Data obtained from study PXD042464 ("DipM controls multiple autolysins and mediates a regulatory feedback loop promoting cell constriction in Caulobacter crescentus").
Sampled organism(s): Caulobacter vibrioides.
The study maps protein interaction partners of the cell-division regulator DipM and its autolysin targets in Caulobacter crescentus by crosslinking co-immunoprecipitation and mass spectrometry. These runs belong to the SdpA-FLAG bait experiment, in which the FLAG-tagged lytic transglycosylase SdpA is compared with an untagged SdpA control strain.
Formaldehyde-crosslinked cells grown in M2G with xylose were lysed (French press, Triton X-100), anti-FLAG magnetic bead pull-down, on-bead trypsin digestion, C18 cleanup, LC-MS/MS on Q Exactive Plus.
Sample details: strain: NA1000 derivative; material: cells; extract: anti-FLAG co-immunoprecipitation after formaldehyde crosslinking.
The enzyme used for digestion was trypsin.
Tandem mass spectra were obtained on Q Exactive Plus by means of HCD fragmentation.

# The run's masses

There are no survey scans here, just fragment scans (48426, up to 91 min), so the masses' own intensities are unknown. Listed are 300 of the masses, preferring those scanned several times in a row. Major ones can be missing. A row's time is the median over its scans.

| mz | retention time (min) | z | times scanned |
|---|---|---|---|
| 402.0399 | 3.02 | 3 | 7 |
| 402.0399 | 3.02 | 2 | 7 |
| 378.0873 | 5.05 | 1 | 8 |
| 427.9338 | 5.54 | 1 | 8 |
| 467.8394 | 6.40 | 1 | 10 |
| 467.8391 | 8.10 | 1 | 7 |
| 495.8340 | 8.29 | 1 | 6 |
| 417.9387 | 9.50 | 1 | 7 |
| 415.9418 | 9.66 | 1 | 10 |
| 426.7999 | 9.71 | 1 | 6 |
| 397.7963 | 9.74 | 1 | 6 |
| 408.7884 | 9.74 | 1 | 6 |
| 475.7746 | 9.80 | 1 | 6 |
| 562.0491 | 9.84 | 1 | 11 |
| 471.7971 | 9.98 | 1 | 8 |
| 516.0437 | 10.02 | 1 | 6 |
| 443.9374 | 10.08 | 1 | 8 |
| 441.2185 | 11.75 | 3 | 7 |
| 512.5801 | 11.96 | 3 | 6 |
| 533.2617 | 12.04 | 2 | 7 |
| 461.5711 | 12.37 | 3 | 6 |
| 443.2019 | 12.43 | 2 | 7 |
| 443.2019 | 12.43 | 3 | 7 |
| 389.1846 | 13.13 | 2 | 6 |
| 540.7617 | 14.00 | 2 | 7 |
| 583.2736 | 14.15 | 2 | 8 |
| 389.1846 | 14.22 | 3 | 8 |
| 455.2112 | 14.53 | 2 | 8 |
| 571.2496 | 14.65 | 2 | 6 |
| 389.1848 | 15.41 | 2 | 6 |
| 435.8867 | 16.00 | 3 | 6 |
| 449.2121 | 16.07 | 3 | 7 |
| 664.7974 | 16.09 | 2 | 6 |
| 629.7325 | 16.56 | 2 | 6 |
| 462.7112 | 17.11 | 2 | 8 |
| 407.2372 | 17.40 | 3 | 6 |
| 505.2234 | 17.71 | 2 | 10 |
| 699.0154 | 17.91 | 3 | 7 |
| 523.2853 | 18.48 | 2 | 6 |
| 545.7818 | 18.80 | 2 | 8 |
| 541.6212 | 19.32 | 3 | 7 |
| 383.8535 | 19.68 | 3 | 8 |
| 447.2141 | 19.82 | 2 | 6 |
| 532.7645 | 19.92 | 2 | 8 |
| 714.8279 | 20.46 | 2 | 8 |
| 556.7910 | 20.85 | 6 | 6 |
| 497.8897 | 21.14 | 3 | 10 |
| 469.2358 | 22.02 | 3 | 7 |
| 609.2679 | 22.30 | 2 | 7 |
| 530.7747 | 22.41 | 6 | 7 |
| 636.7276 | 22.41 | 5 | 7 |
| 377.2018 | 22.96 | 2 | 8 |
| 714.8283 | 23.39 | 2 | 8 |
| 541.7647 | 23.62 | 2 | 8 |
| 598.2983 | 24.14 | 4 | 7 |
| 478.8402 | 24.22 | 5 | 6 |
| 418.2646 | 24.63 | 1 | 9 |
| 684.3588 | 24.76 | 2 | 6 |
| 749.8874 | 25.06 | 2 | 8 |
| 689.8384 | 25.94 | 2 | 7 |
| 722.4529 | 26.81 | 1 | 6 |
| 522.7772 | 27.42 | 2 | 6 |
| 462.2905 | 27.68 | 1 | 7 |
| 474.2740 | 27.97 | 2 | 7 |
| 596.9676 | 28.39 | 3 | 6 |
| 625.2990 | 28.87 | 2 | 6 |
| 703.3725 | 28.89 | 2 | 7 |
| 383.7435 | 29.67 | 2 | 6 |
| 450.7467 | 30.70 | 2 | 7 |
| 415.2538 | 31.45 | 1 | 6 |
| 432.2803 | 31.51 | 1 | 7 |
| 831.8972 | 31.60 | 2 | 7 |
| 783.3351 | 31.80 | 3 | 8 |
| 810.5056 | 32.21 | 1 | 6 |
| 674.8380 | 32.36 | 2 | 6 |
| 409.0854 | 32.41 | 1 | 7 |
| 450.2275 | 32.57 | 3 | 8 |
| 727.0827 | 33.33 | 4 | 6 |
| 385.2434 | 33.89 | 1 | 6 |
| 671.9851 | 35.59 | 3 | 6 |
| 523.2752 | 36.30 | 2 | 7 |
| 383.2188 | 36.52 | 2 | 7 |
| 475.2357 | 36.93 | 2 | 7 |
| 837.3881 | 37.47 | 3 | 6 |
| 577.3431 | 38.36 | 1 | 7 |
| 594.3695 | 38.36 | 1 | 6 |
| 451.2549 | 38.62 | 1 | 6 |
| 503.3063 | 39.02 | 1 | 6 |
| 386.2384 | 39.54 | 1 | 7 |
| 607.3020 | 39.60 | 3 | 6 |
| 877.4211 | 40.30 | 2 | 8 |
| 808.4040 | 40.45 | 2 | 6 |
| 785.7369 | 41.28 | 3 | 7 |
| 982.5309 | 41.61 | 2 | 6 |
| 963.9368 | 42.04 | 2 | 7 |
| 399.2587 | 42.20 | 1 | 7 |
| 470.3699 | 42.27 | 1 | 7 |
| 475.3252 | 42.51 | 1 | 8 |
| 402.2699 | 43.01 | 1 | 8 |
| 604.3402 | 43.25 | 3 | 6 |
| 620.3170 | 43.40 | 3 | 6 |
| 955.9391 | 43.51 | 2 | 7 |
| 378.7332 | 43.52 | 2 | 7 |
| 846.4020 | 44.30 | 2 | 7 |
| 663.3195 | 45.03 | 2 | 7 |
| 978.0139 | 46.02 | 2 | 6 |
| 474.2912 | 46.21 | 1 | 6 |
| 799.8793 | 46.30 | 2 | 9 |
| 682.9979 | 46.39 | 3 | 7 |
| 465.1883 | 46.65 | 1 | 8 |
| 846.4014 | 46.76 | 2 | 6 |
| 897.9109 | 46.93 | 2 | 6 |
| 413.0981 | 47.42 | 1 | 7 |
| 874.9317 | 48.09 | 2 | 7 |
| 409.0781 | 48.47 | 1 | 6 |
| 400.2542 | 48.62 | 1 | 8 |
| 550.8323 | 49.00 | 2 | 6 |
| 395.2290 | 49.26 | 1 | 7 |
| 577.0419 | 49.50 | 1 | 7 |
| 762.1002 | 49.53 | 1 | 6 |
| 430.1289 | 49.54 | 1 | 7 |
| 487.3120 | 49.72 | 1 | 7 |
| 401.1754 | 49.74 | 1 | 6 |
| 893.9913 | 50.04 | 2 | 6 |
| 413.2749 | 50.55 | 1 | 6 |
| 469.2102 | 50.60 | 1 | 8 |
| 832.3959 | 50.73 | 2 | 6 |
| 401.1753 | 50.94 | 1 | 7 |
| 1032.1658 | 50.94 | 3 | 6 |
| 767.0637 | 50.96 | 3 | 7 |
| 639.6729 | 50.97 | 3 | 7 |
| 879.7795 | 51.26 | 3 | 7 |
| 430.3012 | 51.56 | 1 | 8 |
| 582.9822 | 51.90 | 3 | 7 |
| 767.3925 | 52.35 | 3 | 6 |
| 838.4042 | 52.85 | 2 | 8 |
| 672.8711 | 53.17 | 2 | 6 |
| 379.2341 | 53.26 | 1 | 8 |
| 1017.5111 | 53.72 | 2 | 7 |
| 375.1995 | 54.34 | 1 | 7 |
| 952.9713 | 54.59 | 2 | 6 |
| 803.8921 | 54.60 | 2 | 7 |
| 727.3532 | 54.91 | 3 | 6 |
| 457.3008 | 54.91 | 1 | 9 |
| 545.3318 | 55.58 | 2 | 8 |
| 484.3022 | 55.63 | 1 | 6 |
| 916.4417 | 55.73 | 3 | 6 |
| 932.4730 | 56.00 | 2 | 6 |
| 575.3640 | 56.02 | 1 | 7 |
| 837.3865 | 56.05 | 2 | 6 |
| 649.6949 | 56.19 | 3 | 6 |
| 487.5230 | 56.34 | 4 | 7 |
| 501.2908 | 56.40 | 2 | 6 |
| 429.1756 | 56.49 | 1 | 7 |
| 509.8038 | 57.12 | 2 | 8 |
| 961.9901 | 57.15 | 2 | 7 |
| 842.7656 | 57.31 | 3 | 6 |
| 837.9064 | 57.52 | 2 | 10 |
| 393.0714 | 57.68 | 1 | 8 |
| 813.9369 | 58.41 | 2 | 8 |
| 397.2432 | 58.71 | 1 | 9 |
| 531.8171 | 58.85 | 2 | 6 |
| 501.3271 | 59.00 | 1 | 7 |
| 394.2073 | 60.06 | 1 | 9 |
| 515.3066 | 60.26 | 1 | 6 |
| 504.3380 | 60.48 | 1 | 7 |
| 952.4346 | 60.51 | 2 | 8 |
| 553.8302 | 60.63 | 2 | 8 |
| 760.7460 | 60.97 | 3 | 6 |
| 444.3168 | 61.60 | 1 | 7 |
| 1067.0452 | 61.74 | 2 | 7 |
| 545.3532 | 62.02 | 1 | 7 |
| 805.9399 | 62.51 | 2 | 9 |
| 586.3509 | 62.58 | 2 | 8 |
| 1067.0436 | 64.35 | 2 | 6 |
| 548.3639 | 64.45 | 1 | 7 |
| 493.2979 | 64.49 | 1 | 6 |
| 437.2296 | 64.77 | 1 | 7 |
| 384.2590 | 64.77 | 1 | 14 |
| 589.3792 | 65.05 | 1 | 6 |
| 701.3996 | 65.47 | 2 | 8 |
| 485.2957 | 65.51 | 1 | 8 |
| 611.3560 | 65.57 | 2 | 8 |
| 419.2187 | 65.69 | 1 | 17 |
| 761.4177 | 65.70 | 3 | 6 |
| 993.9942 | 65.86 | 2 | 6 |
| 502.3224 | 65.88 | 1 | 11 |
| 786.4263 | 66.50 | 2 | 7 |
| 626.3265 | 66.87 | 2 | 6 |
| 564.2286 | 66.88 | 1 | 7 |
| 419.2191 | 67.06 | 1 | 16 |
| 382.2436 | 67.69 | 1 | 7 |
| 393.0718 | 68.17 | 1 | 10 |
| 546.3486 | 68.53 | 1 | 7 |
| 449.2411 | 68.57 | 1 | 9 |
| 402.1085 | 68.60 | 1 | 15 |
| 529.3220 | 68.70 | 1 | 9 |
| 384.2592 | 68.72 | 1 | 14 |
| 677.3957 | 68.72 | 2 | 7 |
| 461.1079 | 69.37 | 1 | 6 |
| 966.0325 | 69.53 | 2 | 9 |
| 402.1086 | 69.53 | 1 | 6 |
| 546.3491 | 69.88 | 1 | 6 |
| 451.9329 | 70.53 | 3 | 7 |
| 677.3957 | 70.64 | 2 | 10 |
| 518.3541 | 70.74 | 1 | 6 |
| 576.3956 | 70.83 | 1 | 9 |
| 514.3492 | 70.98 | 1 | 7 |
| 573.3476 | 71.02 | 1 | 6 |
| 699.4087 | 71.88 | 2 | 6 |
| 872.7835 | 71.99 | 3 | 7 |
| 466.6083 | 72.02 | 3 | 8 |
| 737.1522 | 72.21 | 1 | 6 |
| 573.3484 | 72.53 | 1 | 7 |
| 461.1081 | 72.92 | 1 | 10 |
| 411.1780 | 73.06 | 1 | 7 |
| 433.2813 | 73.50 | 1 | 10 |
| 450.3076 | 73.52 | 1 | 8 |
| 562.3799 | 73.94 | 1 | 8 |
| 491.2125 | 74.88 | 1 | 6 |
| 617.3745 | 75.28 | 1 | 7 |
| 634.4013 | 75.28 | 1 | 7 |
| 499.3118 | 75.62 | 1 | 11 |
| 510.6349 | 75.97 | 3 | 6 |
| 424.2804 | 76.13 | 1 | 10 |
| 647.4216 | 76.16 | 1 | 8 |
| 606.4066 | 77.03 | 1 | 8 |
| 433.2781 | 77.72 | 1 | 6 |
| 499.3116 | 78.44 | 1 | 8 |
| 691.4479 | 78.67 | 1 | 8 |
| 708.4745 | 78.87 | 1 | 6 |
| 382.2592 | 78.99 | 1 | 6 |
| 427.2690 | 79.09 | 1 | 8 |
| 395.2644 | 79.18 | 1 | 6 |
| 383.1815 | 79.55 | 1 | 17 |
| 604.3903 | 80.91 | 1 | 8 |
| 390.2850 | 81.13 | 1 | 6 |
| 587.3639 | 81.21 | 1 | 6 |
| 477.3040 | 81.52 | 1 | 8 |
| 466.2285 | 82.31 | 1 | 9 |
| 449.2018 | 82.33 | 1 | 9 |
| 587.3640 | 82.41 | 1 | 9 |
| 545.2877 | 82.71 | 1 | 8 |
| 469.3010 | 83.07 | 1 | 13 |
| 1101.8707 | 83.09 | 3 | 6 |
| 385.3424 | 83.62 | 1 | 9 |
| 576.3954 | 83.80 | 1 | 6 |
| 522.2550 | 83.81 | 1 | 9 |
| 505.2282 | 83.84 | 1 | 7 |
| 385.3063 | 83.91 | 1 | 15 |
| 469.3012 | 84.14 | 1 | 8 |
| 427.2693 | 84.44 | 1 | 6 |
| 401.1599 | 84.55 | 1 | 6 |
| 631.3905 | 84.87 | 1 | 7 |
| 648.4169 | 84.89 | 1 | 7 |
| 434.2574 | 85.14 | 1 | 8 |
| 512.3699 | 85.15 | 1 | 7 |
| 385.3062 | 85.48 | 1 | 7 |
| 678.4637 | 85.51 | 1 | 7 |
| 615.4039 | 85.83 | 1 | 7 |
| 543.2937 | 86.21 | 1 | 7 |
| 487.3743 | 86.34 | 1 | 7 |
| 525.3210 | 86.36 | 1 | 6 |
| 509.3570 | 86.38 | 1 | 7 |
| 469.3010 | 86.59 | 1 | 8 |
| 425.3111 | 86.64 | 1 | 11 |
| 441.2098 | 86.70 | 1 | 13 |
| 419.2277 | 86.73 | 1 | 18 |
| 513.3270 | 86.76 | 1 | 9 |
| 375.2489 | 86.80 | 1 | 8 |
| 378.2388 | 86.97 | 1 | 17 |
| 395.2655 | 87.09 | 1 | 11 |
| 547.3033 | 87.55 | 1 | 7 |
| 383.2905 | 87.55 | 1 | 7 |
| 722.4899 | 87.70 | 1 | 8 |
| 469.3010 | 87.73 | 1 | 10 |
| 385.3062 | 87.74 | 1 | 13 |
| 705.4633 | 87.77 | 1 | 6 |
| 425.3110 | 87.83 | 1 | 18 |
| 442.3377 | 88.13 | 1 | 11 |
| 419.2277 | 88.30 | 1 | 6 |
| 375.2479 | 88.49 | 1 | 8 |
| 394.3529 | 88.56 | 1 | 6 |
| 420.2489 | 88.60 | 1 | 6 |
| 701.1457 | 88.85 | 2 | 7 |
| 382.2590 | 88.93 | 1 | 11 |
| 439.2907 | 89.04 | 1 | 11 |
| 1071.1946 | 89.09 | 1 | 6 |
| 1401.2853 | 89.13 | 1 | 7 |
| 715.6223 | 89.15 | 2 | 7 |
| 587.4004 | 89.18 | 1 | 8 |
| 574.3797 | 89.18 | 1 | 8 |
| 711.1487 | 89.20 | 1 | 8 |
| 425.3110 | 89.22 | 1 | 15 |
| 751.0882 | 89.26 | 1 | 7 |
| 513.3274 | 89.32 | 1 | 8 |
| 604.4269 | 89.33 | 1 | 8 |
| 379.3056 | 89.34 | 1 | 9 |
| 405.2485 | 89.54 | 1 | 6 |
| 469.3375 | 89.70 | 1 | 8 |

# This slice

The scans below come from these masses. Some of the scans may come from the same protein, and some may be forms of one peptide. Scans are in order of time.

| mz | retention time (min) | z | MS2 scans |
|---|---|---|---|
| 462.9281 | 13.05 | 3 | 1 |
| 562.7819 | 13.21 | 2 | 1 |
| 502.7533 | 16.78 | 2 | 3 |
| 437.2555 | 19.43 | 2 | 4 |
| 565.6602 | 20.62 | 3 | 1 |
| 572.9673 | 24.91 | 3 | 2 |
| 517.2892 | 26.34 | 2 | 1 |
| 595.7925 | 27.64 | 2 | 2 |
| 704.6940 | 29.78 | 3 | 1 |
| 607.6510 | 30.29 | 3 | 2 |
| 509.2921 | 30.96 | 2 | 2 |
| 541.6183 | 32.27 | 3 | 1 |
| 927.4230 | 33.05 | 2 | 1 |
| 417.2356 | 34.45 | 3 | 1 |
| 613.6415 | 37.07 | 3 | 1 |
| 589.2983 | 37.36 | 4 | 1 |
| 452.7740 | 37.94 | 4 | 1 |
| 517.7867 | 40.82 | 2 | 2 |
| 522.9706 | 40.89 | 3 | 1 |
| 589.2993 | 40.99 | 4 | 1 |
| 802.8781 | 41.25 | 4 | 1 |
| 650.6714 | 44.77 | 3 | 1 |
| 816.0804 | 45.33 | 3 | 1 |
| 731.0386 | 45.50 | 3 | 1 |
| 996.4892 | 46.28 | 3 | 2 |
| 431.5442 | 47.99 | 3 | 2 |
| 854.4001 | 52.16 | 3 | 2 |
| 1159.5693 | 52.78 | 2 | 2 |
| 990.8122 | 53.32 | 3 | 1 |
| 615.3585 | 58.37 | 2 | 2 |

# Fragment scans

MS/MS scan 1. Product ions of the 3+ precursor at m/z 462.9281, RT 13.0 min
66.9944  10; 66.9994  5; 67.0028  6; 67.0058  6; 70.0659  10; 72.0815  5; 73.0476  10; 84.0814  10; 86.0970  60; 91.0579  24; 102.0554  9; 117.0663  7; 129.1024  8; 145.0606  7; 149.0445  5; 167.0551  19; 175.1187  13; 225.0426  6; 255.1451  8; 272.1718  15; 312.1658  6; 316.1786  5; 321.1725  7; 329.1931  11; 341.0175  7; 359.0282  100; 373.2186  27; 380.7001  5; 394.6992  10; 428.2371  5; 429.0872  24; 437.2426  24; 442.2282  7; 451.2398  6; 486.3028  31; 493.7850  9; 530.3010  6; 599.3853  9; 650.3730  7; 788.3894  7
Fragment matches:
m/z 175.12: y1
m/z 272.17: y2
m/z 373.22: y3
m/z 486.30: y4
m/z 599.39: y5
m/z 650.37: y11²⁺
m/z 145.06: b2
m/z 530.30: b5
m/z 788.39: b7
m/z 394.70: b7²⁺
m/z 451.24: b8²⁺
m/z 255.15: y2-NH3
m/z 321.17: b6-H2O²⁺
m/z 117.07: a2
m/z 70.07: P immonium
m/z 84.08: K-NH3 immonium
m/z 86.10: L/I immonium
m/z 102.06: E immonium
Match: SGTRKEELITPR
Conf.: near certain, 99%
From: Transcription termination factor Rho (rho, A0A0H3CG88)

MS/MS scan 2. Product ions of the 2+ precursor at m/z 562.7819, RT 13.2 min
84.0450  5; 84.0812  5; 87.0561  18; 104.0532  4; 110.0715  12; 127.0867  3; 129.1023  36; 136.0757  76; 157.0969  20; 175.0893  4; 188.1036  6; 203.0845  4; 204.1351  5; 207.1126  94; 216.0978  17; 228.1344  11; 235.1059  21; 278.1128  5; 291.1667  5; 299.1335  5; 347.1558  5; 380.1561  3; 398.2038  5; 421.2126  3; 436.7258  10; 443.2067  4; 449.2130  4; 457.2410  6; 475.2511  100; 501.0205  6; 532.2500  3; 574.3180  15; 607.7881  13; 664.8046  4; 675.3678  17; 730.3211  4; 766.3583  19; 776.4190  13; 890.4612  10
Fragment matches:
m/z 204.14: y2
m/z 291.17: y3
m/z 475.25: y5
m/z 574.32: y6
m/z 675.37: y7
m/z 776.42: y8
m/z 890.46: y9
m/z 235.11: b2
m/z 129.10: y1-H2O
m/z 457.24: y5-H2O
m/z 436.73: y9-H2O²⁺
m/z 207.11: a2
m/z 188.10: internal-NT-CO
m/z 216.10: internal-NT
m/z 278.11: internal-YN
m/z 84.08: K-NH3 immonium
m/z 87.06: N immonium
m/z 136.08: Y immonium
Match: AYNTTVPSSGK
Conf.: near certain, 99%
From: Transcription termination factor Rho (rho, A0A0H3CG88)

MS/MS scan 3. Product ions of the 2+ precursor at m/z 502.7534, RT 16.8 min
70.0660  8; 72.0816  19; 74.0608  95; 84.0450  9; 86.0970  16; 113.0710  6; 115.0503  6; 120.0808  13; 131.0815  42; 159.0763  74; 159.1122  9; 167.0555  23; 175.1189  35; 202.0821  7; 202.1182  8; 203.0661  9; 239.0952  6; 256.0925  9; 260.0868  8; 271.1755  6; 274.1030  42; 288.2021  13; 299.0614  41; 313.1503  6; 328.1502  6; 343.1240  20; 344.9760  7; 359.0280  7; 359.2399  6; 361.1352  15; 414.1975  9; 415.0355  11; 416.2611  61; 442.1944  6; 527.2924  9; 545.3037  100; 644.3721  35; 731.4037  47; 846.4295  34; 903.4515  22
Fragment matches:
m/z 175.12: y1
m/z 288.20: y2
m/z 359.24: y3
m/z 416.26: y4
m/z 545.30: y5
m/z 644.37: y6
m/z 731.40: y7
m/z 846.43: y8
m/z 903.45: y9
m/z 159.08: b2
m/z 274.10: b3
m/z 361.14: b4
m/z 271.18: y2-NH3
m/z 527.29: y5-H2O
m/z 256.09: b3-H2O
m/z 343.12: b4-H2O
m/z 442.19: b5-H2O
m/z 74.06: a1
m/z 131.08: a2
m/z 203.07: internal-DS
m/z 260.09: internal-GDS
m/z 72.08: V immonium
m/z 84.05: E-H2O immonium
m/z 86.10: L/I immonium
Match: TGDSVEGAIR
Conf.: near certain, 99%
From: Transcription termination factor Rho (rho, A0A0H3CG88)

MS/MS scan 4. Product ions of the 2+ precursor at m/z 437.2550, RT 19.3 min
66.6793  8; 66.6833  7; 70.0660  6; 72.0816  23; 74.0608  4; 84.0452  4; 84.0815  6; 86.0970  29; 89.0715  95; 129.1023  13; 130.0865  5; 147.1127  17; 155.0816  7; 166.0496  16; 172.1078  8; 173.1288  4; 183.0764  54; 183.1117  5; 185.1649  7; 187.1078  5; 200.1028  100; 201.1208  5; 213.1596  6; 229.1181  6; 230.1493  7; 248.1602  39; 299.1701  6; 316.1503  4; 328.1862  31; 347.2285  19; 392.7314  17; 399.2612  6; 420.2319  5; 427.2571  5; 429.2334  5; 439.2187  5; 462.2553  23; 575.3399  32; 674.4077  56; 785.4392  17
Fragment matches:
m/z 147.11: y1
m/z 248.16: y2
m/z 347.23: y3
m/z 462.26: y4
m/z 575.34: y5
m/z 674.41: y6
m/z 200.10: b2
m/z 299.17: b3
m/z 129.10: y1-H2O
m/z 130.09: y1-NH3
m/z 230.15: y2-H2O
m/z 785.44: y7-NH3
m/z 392.73: y7-H2O²⁺
m/z 183.08: b2-NH3
m/z 172.11: a2
m/z 185.16: internal-VI-CO
m/z 213.16: internal-VI
m/z 229.12: internal-ID
m/z 316.15: internal-DVT
m/z 328.19: internal-VID
m/z 427.26: internal-VIDV
m/z 429.23: internal-IDVT
m/z 72.08: V immonium
m/z 74.06: T immonium
m/z 84.05: Q-NH3 immonium
m/z 84.08: K-NH3 immonium
m/z 86.10: L/I immonium
Match: AQVIDVTK
Conf.: near certain, 99%
From: Transcription elongation factor GreA (greA, B8H1V7)

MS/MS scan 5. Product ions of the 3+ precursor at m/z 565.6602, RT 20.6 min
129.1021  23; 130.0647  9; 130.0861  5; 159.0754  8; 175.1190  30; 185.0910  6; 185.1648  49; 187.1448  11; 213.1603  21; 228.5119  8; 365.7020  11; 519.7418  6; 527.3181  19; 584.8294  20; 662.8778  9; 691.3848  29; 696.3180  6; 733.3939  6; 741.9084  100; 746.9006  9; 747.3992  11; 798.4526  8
Fragment matches:
m/z 175.12: y1
m/z 584.83: y10²⁺
m/z 662.88: y12²⁺
m/z 691.38: y13²⁺
m/z 741.91: y14²⁺
m/z 798.45: y15²⁺
m/z 213.16: b2
m/z 527.32: b6
m/z 733.39: y14-NH3²⁺
m/z 185.16: a2
m/z 159.08: internal-TG
Match: VLTGGVDANALQRPKR
Conf.: very likely, 90%
From: Transcription termination factor Rho (rho, A0A0H3CG88)

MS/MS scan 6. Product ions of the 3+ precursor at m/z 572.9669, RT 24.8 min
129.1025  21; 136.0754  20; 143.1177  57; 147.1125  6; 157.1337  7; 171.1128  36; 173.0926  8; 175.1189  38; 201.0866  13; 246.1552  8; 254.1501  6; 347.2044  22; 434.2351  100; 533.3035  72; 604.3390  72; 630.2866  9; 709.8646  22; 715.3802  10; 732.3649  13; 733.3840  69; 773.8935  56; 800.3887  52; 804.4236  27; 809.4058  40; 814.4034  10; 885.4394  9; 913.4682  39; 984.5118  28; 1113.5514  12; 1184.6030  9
Fragment matches:
m/z 175.12: y1
m/z 246.16: y2
m/z 347.20: y3
m/z 434.24: y4
m/z 533.30: y5
m/z 604.34: y6
m/z 733.38: y7
m/z 804.42: y8
m/z 709.86: y13²⁺
m/z 773.89: y14²⁺
m/z 809.41: y15²⁺
m/z 171.11: b2
m/z 800.39: b7
m/z 913.47: b8
m/z 984.51: b9
m/z 1113.55: b10
m/z 715.38: y7-H2O
m/z 143.12: a2
m/z 173.09: internal-TA
m/z 201.09: internal-AE
Match: VAQTREDLAEAVSTAR
Conf.: near certain, 99%
From: Biotin carboxylase (CCNA_01961, A0A0H3CAS3)

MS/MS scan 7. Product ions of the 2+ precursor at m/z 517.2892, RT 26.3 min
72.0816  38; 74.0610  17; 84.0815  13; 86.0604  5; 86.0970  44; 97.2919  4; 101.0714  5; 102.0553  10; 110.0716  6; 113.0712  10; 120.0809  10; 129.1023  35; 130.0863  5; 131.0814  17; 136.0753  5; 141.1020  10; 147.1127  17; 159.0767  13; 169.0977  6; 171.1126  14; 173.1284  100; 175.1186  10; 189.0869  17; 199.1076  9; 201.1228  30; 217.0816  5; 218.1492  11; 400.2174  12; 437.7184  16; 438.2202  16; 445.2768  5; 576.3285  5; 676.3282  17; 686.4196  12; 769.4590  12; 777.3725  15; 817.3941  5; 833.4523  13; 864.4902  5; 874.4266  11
Fragment matches:
m/z 147.11: y1
m/z 218.15: y2
m/z 445.28: y4
m/z 686.42: y6
m/z 833.45: y7
m/z 201.12: b2
m/z 129.10: y1-H2O
m/z 130.09: y1-NH3
m/z 769.46: y7-CH4SO
m/z 74.06: a1
m/z 173.13: a2
m/z 72.08: V immonium
m/z 84.08: K-NH3 immonium
m/z 86.10: L/I immonium
m/z 101.07: Q immonium
Match: TVM(+15.99)LQNIAK
Conf.: near certain, 99%
From: Transcription termination factor Rho (rho, A0A0H3CG88)

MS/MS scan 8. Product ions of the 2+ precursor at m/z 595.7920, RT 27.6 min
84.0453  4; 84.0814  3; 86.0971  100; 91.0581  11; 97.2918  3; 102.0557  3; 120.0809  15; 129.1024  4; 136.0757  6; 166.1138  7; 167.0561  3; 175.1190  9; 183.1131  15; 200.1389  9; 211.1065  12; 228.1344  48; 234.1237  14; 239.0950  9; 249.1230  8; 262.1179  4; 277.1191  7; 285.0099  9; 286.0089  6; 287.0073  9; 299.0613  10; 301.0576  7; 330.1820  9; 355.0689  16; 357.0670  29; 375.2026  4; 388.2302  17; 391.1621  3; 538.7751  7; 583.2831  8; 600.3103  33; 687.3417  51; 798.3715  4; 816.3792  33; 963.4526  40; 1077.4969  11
Fragment matches:
m/z 175.12: y1
m/z 388.23: y3
m/z 600.31: y5
m/z 687.34: y6
m/z 816.38: y7
m/z 963.45: y8
m/z 1077.50: y9
m/z 228.13: b2
m/z 375.20: b3
m/z 583.28: y5-NH3
m/z 798.37: y7-H2O
m/z 211.11: b2-NH3
m/z 200.14: a2
m/z 234.12: internal-NF-CO
m/z 249.12: internal-FE-CO
m/z 262.12: internal-NF
m/z 277.12: internal-FE
m/z 391.16: internal-NFE
m/z 84.05: E-H2O immonium
m/z 86.10: L/I immonium
m/z 102.06: E immonium
m/z 120.08: F immonium
Match: INFESPDNVR
Conf.: near certain, 99%
From: Transcription termination factor Rho (rho, A0A0H3CG88)

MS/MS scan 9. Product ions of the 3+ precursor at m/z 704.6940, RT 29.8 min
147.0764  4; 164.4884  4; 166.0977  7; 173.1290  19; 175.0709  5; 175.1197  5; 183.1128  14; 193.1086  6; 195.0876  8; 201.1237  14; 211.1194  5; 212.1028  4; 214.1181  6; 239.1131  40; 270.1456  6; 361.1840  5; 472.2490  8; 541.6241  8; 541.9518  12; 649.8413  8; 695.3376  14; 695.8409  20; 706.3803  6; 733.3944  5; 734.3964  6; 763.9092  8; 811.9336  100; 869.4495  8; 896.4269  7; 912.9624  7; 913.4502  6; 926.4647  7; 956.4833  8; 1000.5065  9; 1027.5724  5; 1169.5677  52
Fragment matches:
m/z 175.12: y1
m/z 361.18: y3
m/z 472.25: y8²⁺
m/z 649.84: y11²⁺
m/z 706.38: y12²⁺
m/z 869.45: y15²⁺
m/z 912.96: y16²⁺
m/z 956.48: y17²⁺
m/z 201.12: b2
m/z 1169.57: b11
m/z 811.93: b15²⁺
m/z 926.46: y8-NH3
m/z 183.11: b2-H2O
m/z 270.15: b3-H2O
m/z 173.13: a2
m/z 147.08: internal-SS-CO
m/z 175.07: internal-SS
m/z 212.10: internal-PN
Match: LSSSDPNLQNIPVRTEEGR
Conf.: near certain, 99%
From: DNA polymerase I (polA, A0A0H3CCK5)

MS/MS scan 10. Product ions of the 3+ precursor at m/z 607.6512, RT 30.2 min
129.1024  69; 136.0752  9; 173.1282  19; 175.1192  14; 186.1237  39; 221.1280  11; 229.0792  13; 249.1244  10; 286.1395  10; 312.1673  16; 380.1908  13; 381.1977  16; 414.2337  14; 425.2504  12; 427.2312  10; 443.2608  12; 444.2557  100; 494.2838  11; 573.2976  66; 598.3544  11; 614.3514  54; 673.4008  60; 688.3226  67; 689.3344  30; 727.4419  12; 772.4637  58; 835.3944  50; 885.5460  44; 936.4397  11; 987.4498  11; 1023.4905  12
Fragment matches:
m/z 175.12: y1
m/z 444.26: y4
m/z 573.30: y5
m/z 688.32: y6
m/z 835.39: y7
m/z 936.44: y8
m/z 1023.49: y9
m/z 614.35: b6
m/z 727.44: b7
m/z 443.26: b9²⁺
m/z 427.23: y4-NH3
m/z 173.13: a2
m/z 186.12: internal-KG
m/z 221.13: internal-TF-CO
m/z 249.12: internal-TF
m/z 286.14: internal-GEV
m/z 414.23: internal-VKGE
Match: TVKGEVIASTFDEPATR
Conf.: near certain, 99%
From: Transcription termination factor Rho (rho, A0A0H3CG88)

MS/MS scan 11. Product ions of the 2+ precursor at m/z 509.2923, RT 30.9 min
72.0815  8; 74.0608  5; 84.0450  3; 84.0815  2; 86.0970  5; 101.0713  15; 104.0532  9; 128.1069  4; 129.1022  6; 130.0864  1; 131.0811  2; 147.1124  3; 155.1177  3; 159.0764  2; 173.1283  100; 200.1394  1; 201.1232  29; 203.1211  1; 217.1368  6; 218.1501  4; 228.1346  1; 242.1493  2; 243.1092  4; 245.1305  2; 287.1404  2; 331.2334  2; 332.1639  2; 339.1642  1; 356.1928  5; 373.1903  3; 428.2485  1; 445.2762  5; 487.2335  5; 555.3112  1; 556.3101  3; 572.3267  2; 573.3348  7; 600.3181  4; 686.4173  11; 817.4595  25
Compared with scan 7, the neutral mass is about 15.99 Da lighter. Recurring here: that scan's b2, y1, y2, y4 and y6. Shifted by that mass: that scan's y7 to 817.46.
Fragment matches:
m/z 147.11: y1
m/z 218.15: y2
m/z 331.23: y3
m/z 445.28: y4
m/z 573.33: y5
m/z 686.42: y6
m/z 817.46: y7
m/z 201.12: b2
m/z 332.16: b3
m/z 129.10: y1-H2O
m/z 130.09: y1-NH3
m/z 200.14: y2-H2O
m/z 428.25: y4-NH3
m/z 556.31: y5-NH3
m/z 74.06: a1
m/z 173.13: a2
m/z 217.14: internal-ML-CO
m/z 228.13: internal-NI
m/z 242.15: internal-LQ
m/z 243.11: internal-QN
m/z 245.13: internal-ML
m/z 356.19: internal-LQN
m/z 373.19: internal-MLQ
m/z 487.23: internal-MLQN
m/z 72.08: V immonium
m/z 84.05: Q-NH3 immonium
m/z 84.08: K-NH3 immonium
m/z 86.10: L/I immonium
m/z 101.07: Q immonium
m/z 104.05: M immonium
Match: TVMLQNIAK
Conf.: near certain, 99%
From: Transcription termination factor Rho (rho, A0A0H3CG88)

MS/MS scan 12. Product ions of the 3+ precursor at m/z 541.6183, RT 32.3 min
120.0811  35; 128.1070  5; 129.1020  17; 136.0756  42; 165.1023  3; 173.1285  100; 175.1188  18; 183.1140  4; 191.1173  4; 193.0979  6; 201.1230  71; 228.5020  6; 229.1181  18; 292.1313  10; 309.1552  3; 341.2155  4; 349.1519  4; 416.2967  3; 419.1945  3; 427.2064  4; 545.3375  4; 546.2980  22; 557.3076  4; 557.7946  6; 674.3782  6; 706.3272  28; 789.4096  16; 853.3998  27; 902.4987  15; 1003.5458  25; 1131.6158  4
Fragment matches:
m/z 175.12: y1
m/z 416.30: y3
m/z 545.34: y4
m/z 674.38: y5
m/z 789.41: y6
m/z 902.50: y7
m/z 1003.55: y8
m/z 1131.62: y9
m/z 201.12: b2
m/z 557.31: y9-H2O²⁺
m/z 557.79: y9-NH3²⁺
m/z 183.11: b2-H2O
m/z 173.13: a2
m/z 229.12: internal-LD
m/z 292.13: internal-YQ
m/z 349.15: internal-GYQ
m/z 136.08: Y immonium
Match: TVAGYQTLDEELKR
Conf.: near certain, 99%
From: Transcription elongation factor GreA (greA, B8H1V7)

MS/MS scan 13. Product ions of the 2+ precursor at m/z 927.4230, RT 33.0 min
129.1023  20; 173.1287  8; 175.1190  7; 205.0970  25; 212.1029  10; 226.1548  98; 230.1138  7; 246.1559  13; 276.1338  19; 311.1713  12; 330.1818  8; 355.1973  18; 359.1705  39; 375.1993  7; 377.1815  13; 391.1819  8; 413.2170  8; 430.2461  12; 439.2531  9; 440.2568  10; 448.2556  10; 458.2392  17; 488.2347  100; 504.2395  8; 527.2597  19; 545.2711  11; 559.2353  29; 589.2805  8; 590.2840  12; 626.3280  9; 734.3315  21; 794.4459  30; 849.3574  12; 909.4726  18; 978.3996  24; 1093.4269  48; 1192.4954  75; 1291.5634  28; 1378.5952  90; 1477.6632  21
Fragment matches:
m/z 175.12: y1
m/z 246.16: y2
m/z 375.20: y3
m/z 504.24: y4
m/z 734.33: y6
m/z 849.36: y7
m/z 978.40: y8
m/z 1093.43: y9
m/z 1192.50: y10
m/z 1291.56: y11
m/z 1378.60: y12
m/z 1477.66: y13
m/z 205.10: b2
m/z 276.13: b3
m/z 377.18: b4
m/z 359.17: b4-H2O
m/z 458.24: b5-H2O
m/z 545.27: b6-H2O
m/z 212.10: internal-GAT-H2O
m/z 230.11: internal-GAT
Match: FGATVSVVDEDTEEEAR
Conf.: near certain, 99%
From: Transcription elongation factor GreA (greA, B8H1V7)

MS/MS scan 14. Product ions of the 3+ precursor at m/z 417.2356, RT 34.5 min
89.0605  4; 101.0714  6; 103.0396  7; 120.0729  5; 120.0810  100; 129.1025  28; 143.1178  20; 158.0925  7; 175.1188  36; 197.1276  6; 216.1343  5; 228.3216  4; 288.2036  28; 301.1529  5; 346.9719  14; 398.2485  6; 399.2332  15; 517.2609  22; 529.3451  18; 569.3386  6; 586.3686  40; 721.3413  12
Fragment matches:
m/z 175.12: y1
m/z 288.20: y2
m/z 529.35: y4
m/z 586.37: y5
m/z 216.13: b2
m/z 517.26: b5
m/z 158.09: y1-NH3
m/z 398.25: y3-H2O
m/z 399.23: y3-NH3
m/z 569.34: y5-NH3
m/z 101.07: Q immonium
m/z 120.08: F immonium
Match: SKVSDFGLQLR
Conf.: near certain, 98%
From: Small ribosomal subunit protein uS4 (rpsD, B8H053)

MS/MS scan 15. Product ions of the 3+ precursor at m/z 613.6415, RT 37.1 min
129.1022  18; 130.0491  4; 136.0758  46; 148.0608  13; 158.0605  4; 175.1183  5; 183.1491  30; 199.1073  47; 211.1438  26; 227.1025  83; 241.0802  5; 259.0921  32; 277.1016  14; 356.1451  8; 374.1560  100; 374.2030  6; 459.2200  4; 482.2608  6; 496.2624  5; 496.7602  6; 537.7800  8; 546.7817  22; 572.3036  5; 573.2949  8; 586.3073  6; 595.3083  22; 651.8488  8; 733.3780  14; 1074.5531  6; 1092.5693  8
Fragment matches:
m/z 148.06: y1
m/z 277.10: y2
m/z 374.16: y3
m/z 496.26: b8²⁺
m/z 1092.57: b9
m/z 546.78: b9²⁺
m/z 595.31: b10²⁺
m/z 651.85: b11²⁺
m/z 733.38: b12²⁺
m/z 130.05: y1-H2O
m/z 259.09: y2-H2O
m/z 356.15: y3-H2O
m/z 1074.55: b9-H2O
m/z 537.78: b9-H2O²⁺
m/z 586.31: b10-H2O²⁺
m/z 183.15: internal-PL-CO
m/z 199.11: internal-TP
m/z 211.14: internal-PL
m/z 227.10: internal-PE
m/z 136.08: Y immonium
m/z 496.76: b8²⁺ iso1
Match: HKVHFDNLTPLYPEE
Conf.: near certain, 99%
From: Transcription termination factor Rho (rho, A0A0H3CG88)

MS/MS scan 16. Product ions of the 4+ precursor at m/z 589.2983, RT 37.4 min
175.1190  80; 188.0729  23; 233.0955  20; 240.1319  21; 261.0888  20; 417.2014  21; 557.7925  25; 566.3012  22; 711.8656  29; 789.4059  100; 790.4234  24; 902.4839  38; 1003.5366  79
Relative to scan 12, this peptide measures about 731.33 Da heavier. Recurring here: scan 12's y1, y6, y7 and y8.
Fragment matches:
m/z 175.12: y1
m/z 789.41: y6
m/z 902.48: y7
m/z 1003.54: y8
m/z 566.30: y9²⁺
m/z 711.87: y12²⁺
m/z 261.09: b2
m/z 417.20: b7²⁺
m/z 557.79: y9-NH3²⁺
m/z 233.10: a2
Match: MEKVPM(+15.99)TVAGYQTLDEELKR
Conf.: very likely, 85%
From: Transcription elongation factor GreA (greA, B8H1V7)

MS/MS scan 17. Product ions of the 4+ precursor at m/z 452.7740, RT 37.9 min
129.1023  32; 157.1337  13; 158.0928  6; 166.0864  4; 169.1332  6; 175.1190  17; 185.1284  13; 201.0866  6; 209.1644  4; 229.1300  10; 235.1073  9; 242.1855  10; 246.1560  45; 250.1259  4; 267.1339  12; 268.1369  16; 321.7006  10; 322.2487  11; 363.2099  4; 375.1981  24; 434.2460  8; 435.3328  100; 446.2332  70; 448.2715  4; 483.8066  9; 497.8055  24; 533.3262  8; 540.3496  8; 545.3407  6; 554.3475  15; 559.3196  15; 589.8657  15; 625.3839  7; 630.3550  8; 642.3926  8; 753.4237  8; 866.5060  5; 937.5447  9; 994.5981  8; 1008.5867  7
Fragment matches:
m/z 175.12: y1
m/z 246.16: y2
m/z 375.20: y3
m/z 446.23: y4
m/z 559.32: y5
m/z 630.36: y6
m/z 242.19: b2
m/z 448.27: b8²⁺
m/z 994.60: b9
m/z 497.81: b9²⁺
m/z 554.35: b10²⁺
m/z 589.87: b11²⁺
m/z 625.38: b12²⁺
m/z 158.09: y1-NH3
m/z 229.13: y2-NH3
m/z 545.34: b10-H2O²⁺
m/z 157.13: internal-IA-CO
m/z 185.13: internal-IA
m/z 201.09: internal-AE
Match: LKTVERPAVIAAIAEAR
Conf.: near certain, 99%
From: Transcription elongation factor GreA (greA, B8H1V7)

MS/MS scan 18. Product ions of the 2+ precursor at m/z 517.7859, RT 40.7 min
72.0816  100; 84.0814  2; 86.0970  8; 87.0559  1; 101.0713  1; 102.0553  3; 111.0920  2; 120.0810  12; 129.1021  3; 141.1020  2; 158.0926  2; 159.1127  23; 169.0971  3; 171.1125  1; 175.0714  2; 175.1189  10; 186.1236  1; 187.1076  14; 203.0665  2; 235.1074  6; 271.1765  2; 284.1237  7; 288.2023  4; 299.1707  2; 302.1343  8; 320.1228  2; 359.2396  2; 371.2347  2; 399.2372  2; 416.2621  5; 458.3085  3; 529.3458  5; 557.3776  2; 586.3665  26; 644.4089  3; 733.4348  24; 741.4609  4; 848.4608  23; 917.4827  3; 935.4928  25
Compared with scan 14, this peptide measures about 215.13 Da lighter. Recurring here: scan 14's y1, y2, y4 and y5. Shifted by that mass: that scan's b5 to 302.13 (b3 here).
Fragment matches:
m/z 175.12: y1
m/z 288.20: y2
m/z 416.26: y3
m/z 529.35: y4
m/z 586.37: y5
m/z 733.43: y6
m/z 848.46: y7
m/z 935.49: y8
m/z 187.11: b2
m/z 302.13: b3
m/z 158.09: y1-NH3
m/z 271.18: y2-NH3
m/z 399.24: y3-NH3
m/z 917.48: y8-H2O
m/z 169.10: b2-H2O
m/z 284.12: b3-H2O
m/z 159.11: a2
m/z 171.11: internal-GL
m/z 175.07: internal-SD-CO
m/z 203.07: internal-SD
m/z 299.17: internal-GLQ
m/z 320.12: internal-DFG
m/z 72.08: V immonium
m/z 86.10: L/I immonium
m/z 101.07: Q immonium
m/z 120.08: F immonium
Match: VSDFGLQLR
Conf.: near certain, 99%
From: Small ribosomal subunit protein uS4 (rpsD, B8H053)

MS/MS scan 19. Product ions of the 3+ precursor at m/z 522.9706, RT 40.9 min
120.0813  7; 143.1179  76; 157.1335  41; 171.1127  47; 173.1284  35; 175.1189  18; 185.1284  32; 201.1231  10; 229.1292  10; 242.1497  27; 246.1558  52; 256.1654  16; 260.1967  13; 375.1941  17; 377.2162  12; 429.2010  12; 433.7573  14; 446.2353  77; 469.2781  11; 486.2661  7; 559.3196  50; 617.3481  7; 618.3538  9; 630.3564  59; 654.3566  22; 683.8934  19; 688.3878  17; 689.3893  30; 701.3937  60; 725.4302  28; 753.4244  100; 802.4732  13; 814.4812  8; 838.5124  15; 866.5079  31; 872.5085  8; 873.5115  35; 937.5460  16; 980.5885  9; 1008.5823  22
Against scan 17, this peptide measures about 241.18 Da lighter. Recurring here: that scan's y1, y2, y3, y4, y5 and y6. Shifted by that mass, divided by the ion's charge: that scan's b9 to 753.42 (b7 here), b9²⁺ to 377.22 (b7²⁺ here), b10²⁺ to 433.76 (b8²⁺ here), b11²⁺ to 469.28 (b9²⁺ here).
Fragment matches:
m/z 175.12: y1
m/z 246.16: y2
m/z 375.19: y3
m/z 446.24: y4
m/z 559.32: y5
m/z 630.36: y6
m/z 701.39: y7
m/z 814.48: y8
m/z 683.89: y13²⁺
m/z 201.12: b2
m/z 486.27: b4
m/z 654.36: b6
m/z 753.42: b7
m/z 377.22: b7²⁺
m/z 866.51: b8
m/z 433.76: b8²⁺
m/z 937.55: b9
m/z 469.28: b9²⁺
m/z 1008.58: b10
m/z 229.13: y2-NH3
m/z 688.39: b14-NH3²⁺
m/z 173.13: a2
m/z 725.43: a7
m/z 838.51: a8
m/z 980.59: a10
m/z 143.12: internal-AV-CO
m/z 157.13: internal-IA-CO
m/z 171.11: internal-AV
m/z 185.13: internal-IA
m/z 256.17: internal-IAA
Match: TVERPAVIAAIAEAR
Conf.: near certain, 99%
From: Transcription elongation factor GreA (greA, B8H1V7)

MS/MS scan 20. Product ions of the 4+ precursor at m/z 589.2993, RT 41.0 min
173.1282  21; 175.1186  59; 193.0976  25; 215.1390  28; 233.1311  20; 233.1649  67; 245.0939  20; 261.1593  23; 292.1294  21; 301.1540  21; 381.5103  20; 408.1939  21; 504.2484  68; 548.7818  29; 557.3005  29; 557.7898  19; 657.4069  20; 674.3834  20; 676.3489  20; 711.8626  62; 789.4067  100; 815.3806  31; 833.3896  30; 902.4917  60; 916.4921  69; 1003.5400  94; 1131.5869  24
The same precursor as scan 16, but 4 min later. A modification may sit on another residue here, which would move the fragments between the two sites. Shared peaks include that scan's y1, y6, y7, y8 and y12²⁺.
Fragment matches:
m/z 175.12: y1
m/z 674.38: y5
m/z 789.41: y6
m/z 902.49: y7
m/z 1003.54: y8
m/z 676.35: y11²⁺
m/z 711.86: y12²⁺
m/z 504.25: b4
m/z 301.15: b5²⁺
m/z 833.39: b7
m/z 557.30: y9-H2O²⁺
m/z 557.79: y9-NH3²⁺
m/z 815.38: b7-H2O
m/z 408.19: b7-H2O²⁺
m/z 215.14: internal-TL
m/z 292.13: internal-YQ
Match: M(+15.99)EKVPMTVAGYQTLDEELKR
Conf.: very likely, 95%
From: Transcription elongation factor GreA (greA, B8H1V7)

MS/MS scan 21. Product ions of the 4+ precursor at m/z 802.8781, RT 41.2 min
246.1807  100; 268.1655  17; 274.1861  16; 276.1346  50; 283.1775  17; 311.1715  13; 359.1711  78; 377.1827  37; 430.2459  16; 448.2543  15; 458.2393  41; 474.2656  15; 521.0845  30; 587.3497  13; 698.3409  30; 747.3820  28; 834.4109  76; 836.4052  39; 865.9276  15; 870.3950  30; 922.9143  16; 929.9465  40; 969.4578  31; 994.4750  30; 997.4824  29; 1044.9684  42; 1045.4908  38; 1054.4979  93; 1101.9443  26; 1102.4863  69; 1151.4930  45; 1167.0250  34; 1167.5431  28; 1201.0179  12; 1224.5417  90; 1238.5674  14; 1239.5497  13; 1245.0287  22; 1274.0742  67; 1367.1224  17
Fragment matches:
m/z 246.18: y2
m/z 698.34: y6
m/z 870.40: y8
m/z 969.46: y9
m/z 929.95: y16²⁺
m/z 994.48: y17²⁺
m/z 1167.03: y20²⁺
m/z 1224.54: y21²⁺
m/z 1274.07: y22²⁺
m/z 1367.12: y24²⁺
m/z 276.13: b3
m/z 377.18: b4
m/z 359.17: b4-H2O
m/z 458.24: b5-H2O
Match: FGATVSVVDEDTEEEARYQIVGDHEADVK
Conf.: very likely, 90%
From: Transcription elongation factor GreA (greA, B8H1V7)
Looks chimeric with: DADGGPGKPISEGGLGYSC(+57.02)LAEVR, charge 3, m/z 802.39; its peaks: y2 274.19, y4 474.27, y5 587.35, y6 747.38, y7 834.41, y9 1054.50, b14 1238.57

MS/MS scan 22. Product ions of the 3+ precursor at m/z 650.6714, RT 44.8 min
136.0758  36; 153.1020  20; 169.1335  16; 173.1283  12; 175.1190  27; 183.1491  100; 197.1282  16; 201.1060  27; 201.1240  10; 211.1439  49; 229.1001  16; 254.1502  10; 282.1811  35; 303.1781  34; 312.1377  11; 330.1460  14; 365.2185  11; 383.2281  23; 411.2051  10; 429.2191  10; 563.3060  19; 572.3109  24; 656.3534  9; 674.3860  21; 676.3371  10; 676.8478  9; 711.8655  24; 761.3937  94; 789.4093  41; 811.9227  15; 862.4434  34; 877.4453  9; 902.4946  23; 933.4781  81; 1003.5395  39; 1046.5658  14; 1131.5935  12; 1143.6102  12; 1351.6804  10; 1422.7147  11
Against scan 12, this peptide measures about 327.16 Da heavier. Shared peaks include that scan's y1, y5, y6, y7, y8 and y9.
Fragment matches:
m/z 175.12: y1
m/z 674.39: y5
m/z 789.41: y6
m/z 902.49: y7
m/z 1003.54: y8
m/z 1131.59: y9
m/z 1351.68: y11
m/z 676.34: y11²⁺
m/z 1422.71: y12
m/z 711.87: y12²⁺
m/z 761.39: y13²⁺
m/z 811.92: y14²⁺
m/z 877.45: y15²⁺
m/z 197.13: b2
m/z 429.22: b4
m/z 656.35: b7
m/z 411.21: b4-H2O
m/z 169.13: a2
m/z 173.13: internal-TV-CO
m/z 201.11: internal-PM-CO
m/z 201.12: internal-TV
m/z 229.10: internal-PM
m/z 312.14: internal-PMT-H2O
m/z 330.15: internal-PMT
m/z 136.08: Y immonium
Match: VPMTVAGYQTLDEELKR
Conf.: near certain, 99%
From: Transcription elongation factor GreA (greA, B8H1V7)
Looks chimeric with: GVPIATPVFDGAR, charge 2, m/z 650.36; its peaks: b3 254.15, y3 303.18, y8 862.44, y9 933.48, y10 1046.57, y11 1143.61

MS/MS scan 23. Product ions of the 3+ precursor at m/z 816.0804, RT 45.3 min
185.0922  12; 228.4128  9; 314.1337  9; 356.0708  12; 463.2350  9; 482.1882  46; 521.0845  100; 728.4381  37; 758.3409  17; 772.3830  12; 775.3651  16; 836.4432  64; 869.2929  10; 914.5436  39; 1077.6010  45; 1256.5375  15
Fragment matches:
m/z 728.44: y6
m/z 914.54: y8
m/z 1077.60: y9
m/z 836.44: y15²⁺
m/z 185.09: b2
m/z 314.13: b3
m/z 775.37: b7
m/z 1256.54: b12
m/z 482.19: b5-NH3
m/z 758.34: b7-NH3
Match: SPEANYLPGPDDIYVSPSQIRK
Conf.: very likely, 90%
From: Transcription termination factor Rho (rho, A0A0H3CG88)

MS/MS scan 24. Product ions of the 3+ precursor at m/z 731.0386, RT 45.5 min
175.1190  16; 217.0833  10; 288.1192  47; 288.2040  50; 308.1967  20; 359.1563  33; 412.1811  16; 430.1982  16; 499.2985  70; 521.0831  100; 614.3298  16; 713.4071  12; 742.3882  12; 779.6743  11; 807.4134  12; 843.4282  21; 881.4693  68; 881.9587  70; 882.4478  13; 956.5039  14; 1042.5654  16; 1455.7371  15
Fragment matches:
m/z 175.12: y1
m/z 499.30: y5
m/z 614.33: y6
m/z 742.39: y7
m/z 843.43: y8
m/z 956.50: y9
m/z 881.47: y17²⁺
m/z 217.08: b2
m/z 288.12: b3
m/z 359.16: b4
m/z 430.20: b5
m/z 412.18: b5-H2O
m/z 308.20: internal-PPL
Match: TDAAAPPLPNASELTQDGPAVR
Conf.: very likely, 90%
From: DNA polymerase I (polA, A0A0H3CCK5)

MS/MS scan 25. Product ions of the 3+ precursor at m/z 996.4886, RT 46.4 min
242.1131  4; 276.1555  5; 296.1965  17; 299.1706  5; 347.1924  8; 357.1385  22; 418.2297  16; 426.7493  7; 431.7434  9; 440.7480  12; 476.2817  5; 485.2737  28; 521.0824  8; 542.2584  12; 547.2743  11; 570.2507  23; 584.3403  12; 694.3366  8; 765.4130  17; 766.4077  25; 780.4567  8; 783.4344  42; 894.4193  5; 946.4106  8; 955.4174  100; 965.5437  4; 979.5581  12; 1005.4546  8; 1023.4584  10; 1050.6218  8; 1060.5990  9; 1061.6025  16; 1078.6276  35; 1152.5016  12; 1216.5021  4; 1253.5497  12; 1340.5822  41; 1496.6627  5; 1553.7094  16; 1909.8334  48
Fragment matches:
m/z 276.16: y2
m/z 347.19: y3
m/z 418.23: y4
m/z 547.27: y5
m/z 694.34: y6
m/z 894.42: y8
m/z 1023.46: y9
m/z 1152.50: y10
m/z 1253.55: y11
m/z 1340.58: y12
m/z 1496.66: y14
m/z 1553.71: y15
m/z 1909.83: y19
m/z 955.42: y19²⁺
m/z 299.17: b3
m/z 783.43: b8
m/z 440.75: b9²⁺
m/z 979.56: b10
m/z 1078.63: b11
m/z 1005.45: y9-H2O
m/z 946.41: y19-H2O²⁺
m/z 766.41: b8-NH3
m/z 431.74: b9-H2O²⁺
m/z 1061.60: b11-NH3
m/z 242.11: internal-PGS
m/z 296.20: internal-PVV
m/z 357.14: internal-PGSD
Match: QAVKDAGIPVVPGSDGGVSTEEEAFEAAEK
Conf.: near certain, 99%
From: Biotin carboxylase (CCNA_01961, A0A0H3CAS3)

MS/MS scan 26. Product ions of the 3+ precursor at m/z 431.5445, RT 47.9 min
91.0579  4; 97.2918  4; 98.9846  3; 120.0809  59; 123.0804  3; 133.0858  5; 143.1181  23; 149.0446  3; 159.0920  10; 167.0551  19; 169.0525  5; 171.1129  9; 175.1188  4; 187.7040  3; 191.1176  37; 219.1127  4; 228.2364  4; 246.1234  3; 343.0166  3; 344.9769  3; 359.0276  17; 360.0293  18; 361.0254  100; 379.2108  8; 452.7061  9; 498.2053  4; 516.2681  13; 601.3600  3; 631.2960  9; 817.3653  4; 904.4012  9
Fragment matches:
m/z 175.12: y1
m/z 379.21: y3
m/z 516.27: y4
m/z 631.30: y5
m/z 817.37: y6
m/z 904.40: y7
m/z 452.71: y7²⁺
m/z 219.11: b2
m/z 191.12: a2
m/z 143.12: internal-GL-CO
m/z 171.11: internal-GL
m/z 120.08: F immonium
m/z 159.09: W immonium
Match: AFGLSWDHFGR
Conf.: near certain, 99%
From: Methionine--tRNA ligase (metG, B8H5U4)

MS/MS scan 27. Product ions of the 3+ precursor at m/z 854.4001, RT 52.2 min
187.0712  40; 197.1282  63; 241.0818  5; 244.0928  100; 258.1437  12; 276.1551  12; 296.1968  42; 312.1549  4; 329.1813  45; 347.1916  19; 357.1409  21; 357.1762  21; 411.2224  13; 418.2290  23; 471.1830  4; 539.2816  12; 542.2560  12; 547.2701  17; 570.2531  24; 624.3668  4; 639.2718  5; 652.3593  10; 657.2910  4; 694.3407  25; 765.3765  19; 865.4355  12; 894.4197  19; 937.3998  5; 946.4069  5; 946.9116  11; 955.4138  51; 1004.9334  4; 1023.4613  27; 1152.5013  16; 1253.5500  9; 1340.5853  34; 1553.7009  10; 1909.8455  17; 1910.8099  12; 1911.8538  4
Against scan 25, the neutral mass is about 426.27 Da lighter. The peaks in common include scan 25's y6, y8, y9, y10, y11, y12, y15 and y19²⁺. Moved by the same mass: scan 25's b8 to 357.18 (b4 here), b11 to 652.36 (b7 here).
Fragment matches:
m/z 276.16: y2
m/z 347.19: y3
m/z 418.23: y4
m/z 547.27: y5
m/z 694.34: y6
m/z 765.38: y7
m/z 894.42: y8
m/z 1023.46: y9
m/z 1152.50: y10
m/z 1253.55: y11
m/z 1340.59: y12
m/z 1553.70: y15
m/z 955.41: y19²⁺
m/z 187.07: b2
m/z 244.09: b3
m/z 357.18: b4
m/z 652.36: b7
m/z 258.14: y2-H2O
m/z 329.18: y3-H2O
m/z 946.41: y19-H2O²⁺
m/z 946.91: y19-NH3²⁺
m/z 624.37: a7
m/z 197.13: internal-PV
m/z 296.20: internal-PVV
m/z 357.14: internal-PGSD
m/z 471.18: internal-PGSDGG
Match: DAGIPVVPGSDGGVSTEEEAFEAAEK
Conf.: near certain, 99%
From: Biotin carboxylase (CCNA_01961, A0A0H3CAS3)

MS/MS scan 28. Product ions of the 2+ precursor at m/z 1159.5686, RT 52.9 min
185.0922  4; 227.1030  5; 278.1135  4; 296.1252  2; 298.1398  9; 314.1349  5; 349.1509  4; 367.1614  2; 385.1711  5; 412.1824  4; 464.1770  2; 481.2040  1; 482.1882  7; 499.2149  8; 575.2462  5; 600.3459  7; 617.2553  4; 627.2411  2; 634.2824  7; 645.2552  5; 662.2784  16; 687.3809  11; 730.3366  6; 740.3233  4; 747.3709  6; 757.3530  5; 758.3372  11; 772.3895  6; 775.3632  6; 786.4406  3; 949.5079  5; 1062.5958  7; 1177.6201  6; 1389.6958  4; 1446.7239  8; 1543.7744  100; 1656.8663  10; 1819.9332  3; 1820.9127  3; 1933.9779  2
Against scan 23, the neutral mass is about 128.10 Da lighter. The peaks in common include scan 23's b2, b3 and b7. Moved by the same mass, divided by the ion's charge: scan 23's y6 to 600.35 (y5 here), y8 to 786.44 (y7 here), y9 to 949.51 (y8 here), y15²⁺ to 772.39 (y14²⁺ here).
Fragment matches:
m/z 600.35: y5
m/z 687.38: y6
m/z 786.44: y7
m/z 949.51: y8
m/z 1062.60: y9
m/z 1177.62: y10
m/z 1389.70: y12
m/z 1446.72: y13
m/z 1543.77: y14
m/z 772.39: y14²⁺
m/z 1656.87: y15
m/z 1819.93: y16
m/z 1933.98: y17
m/z 185.09: b2
m/z 314.13: b3
m/z 385.17: b4
m/z 499.21: b5
m/z 662.28: b6
m/z 775.36: b7
m/z 296.13: b3-H2O
m/z 367.16: b4-H2O
m/z 481.20: b5-H2O
m/z 482.19: b5-NH3
m/z 645.26: b6-NH3
m/z 757.35: b7-H2O
m/z 758.34: b7-NH3
m/z 634.28: a6
m/z 747.37: a7
m/z 227.10: internal-PE
m/z 278.11: internal-NY
m/z 298.14: internal-PEA
m/z 349.15: internal-ANY
m/z 412.18: internal-PEAN
m/z 575.25: internal-PEANY
Match: SPEANYLPGPDDIYVSPSQIR
Conf.: near certain, 99%
From: Transcription termination factor Rho (rho, A0A0H3CG88)

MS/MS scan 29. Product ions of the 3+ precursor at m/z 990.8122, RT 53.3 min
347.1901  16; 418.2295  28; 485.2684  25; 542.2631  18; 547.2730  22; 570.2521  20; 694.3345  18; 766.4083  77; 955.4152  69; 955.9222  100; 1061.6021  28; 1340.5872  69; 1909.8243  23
Compared with scan 25, this peptide measures about 17.03 Da lighter. Recurring here: that scan's y3, y4, y5, y6, y12, y19 and y19²⁺. Moved by the same mass: scan 25's b8 to 766.41, b11 to 1061.60.
Fragment matches:
m/z 347.19: y3
m/z 418.23: y4
m/z 547.27: y5
m/z 694.33: y6
m/z 1340.59: y12
m/z 1909.82: y19
m/z 955.42: y19²⁺
m/z 766.41: b8
m/z 1061.60: b11
m/z 955.92: y19²⁺ iso1
Match: (-17.03)-QAVKDAGIPVVPGSDGGVSTEEEAFEAAEK
Conf.: toss-up, 60%
From: Biotin carboxylase (CCNA_01961, A0A0H3CAS3), if the peptide is right

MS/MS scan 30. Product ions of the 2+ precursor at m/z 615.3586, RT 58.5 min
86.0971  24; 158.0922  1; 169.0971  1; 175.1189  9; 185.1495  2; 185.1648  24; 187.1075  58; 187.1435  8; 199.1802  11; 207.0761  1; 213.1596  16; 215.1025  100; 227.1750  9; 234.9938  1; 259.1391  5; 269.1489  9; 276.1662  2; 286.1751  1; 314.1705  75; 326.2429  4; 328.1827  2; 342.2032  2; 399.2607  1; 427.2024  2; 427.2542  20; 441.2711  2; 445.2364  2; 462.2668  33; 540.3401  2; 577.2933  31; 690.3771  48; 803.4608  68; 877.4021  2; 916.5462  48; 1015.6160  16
Fragment matches:
m/z 175.12: y1
m/z 276.17: y2
m/z 462.27: y4
m/z 577.29: y5
m/z 690.38: y6
m/z 803.46: y7
m/z 916.55: y8
m/z 1015.62: y9
m/z 215.10: b2
m/z 314.17: b3
m/z 427.25: b4
m/z 540.34: b5
m/z 158.09: y1-NH3
m/z 259.14: y2-NH3
m/z 445.24: y4-NH3
m/z 187.11: a2
m/z 286.18: a3
m/z 399.26: a4
m/z 185.16: internal-VI-CO
m/z 199.18: internal-IL-CO
m/z 213.16: internal-VI
m/z 227.18: internal-IL
m/z 326.24: internal-VIL
m/z 342.20: internal-LLD
m/z 86.10: L/I immonium
Match: DVVILLDSVTR
Conf.: near certain, 99%
From: Transcription termination factor Rho (rho, A0A0H3CG88)

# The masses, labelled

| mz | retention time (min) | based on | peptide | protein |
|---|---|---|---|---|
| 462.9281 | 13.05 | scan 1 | SGTRKEELITPR | rho |
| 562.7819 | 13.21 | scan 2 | AYNTTVPSSGK | rho |
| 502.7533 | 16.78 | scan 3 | TGDSVEGAIR | rho |
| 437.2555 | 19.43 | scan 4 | AQVIDVTK | greA |
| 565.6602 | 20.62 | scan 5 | VLTGGVDANALQRPKR | rho |
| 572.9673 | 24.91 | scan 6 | VAQTREDLAEAVSTAR | Biotin carboxylase (A0A0H3CAS3) |
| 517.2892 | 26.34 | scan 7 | TVM(+15.99)LQNIAK | rho |
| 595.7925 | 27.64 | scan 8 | INFESPDNVR | rho |
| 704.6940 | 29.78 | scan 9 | LSSSDPNLQNIPVRTEEGR | polA |
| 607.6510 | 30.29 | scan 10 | TVKGEVIASTFDEPATR | rho |
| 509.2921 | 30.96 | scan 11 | TVMLQNIAK | rho |
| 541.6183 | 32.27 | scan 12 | TVAGYQTLDEELKR | greA |
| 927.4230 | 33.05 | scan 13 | FGATVSVVDEDTEEEAR | greA |
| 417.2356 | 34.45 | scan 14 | SKVSDFGLQLR | rpsD |
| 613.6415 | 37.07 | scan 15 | HKVHFDNLTPLYPEE | rho |
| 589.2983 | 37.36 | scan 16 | MEKVPM(+15.99)TVAGYQTLDEELKR | greA |
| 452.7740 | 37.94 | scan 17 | LKTVERPAVIAAIAEAR | greA |
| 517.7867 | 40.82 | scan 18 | VSDFGLQLR | rpsD |
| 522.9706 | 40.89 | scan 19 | TVERPAVIAAIAEAR | greA |
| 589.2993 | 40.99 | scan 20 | M(+15.99)EKVPMTVAGYQTLDEELKR | greA |
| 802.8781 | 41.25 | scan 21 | FGATVSVVDEDTEEEARYQIVGDHEADVK | greA |
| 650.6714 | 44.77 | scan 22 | VPMTVAGYQTLDEELKR | greA |
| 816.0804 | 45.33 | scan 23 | SPEANYLPGPDDIYVSPSQIRK | rho |
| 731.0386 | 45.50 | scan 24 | TDAAAPPLPNASELTQDGPAVR | polA |
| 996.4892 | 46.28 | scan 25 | QAVKDAGIPVVPGSDGGVSTEEEAFEAAEK | Biotin carboxylase (A0A0H3CAS3) |
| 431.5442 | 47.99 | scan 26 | AFGLSWDHFGR | metG |
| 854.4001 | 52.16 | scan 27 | DAGIPVVPGSDGGVSTEEEAFEAAEK | Biotin carboxylase (A0A0H3CAS3) |
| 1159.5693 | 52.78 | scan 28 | SPEANYLPGPDDIYVSPSQIR | rho |
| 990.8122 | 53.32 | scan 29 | (-17.03)-QAVKDAGIPVVPGSDGGVSTEEEAFEAAEK (uncertain) | Biotin carboxylase (A0A0H3CAS3), if the peptide is right |
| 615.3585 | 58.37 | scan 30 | DVVILLDSVTR | rho |

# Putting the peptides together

- Scans 1, 2, 3, 5, 7, 8, 10, 11, 15, 23, 28 and 30: 11 peptides of Transcription termination factor Rho (rho, A0A0H3CG88). These scans cover residues 126-147, 152-161, 178-202, 244-252, 281-297, 318-328, 332-358 and 422-433 of its 477 residues.
- Scans 4, 12, 13, 16, 17, 19, 20, 21 and 22: 8 peptides of Transcription elongation factor GreA (greA, B8H1V7). These scans cover residues 1-37, 72-79 and 87-115 of its 157 residues.
- Scans 6, 25 and 27: 3 peptides of Biotin carboxylase (CCNA_01961, A0A0H3CAS3). These scans cover residues 121-150 and 170-185 of its 448 residues. Scan 29 may belong here too.
- Scans 9 and 24: 2 peptides of DNA polymerase I (polA, A0A0H3CCK5). These scans cover residues 2-23 and 700-718 of its 963 residues.
- Scans 14 and 18: 2 peptides of Small ribosomal subunit protein uS4 (rpsD, B8H053). These scans cover residues 43-53 of its 205 residues.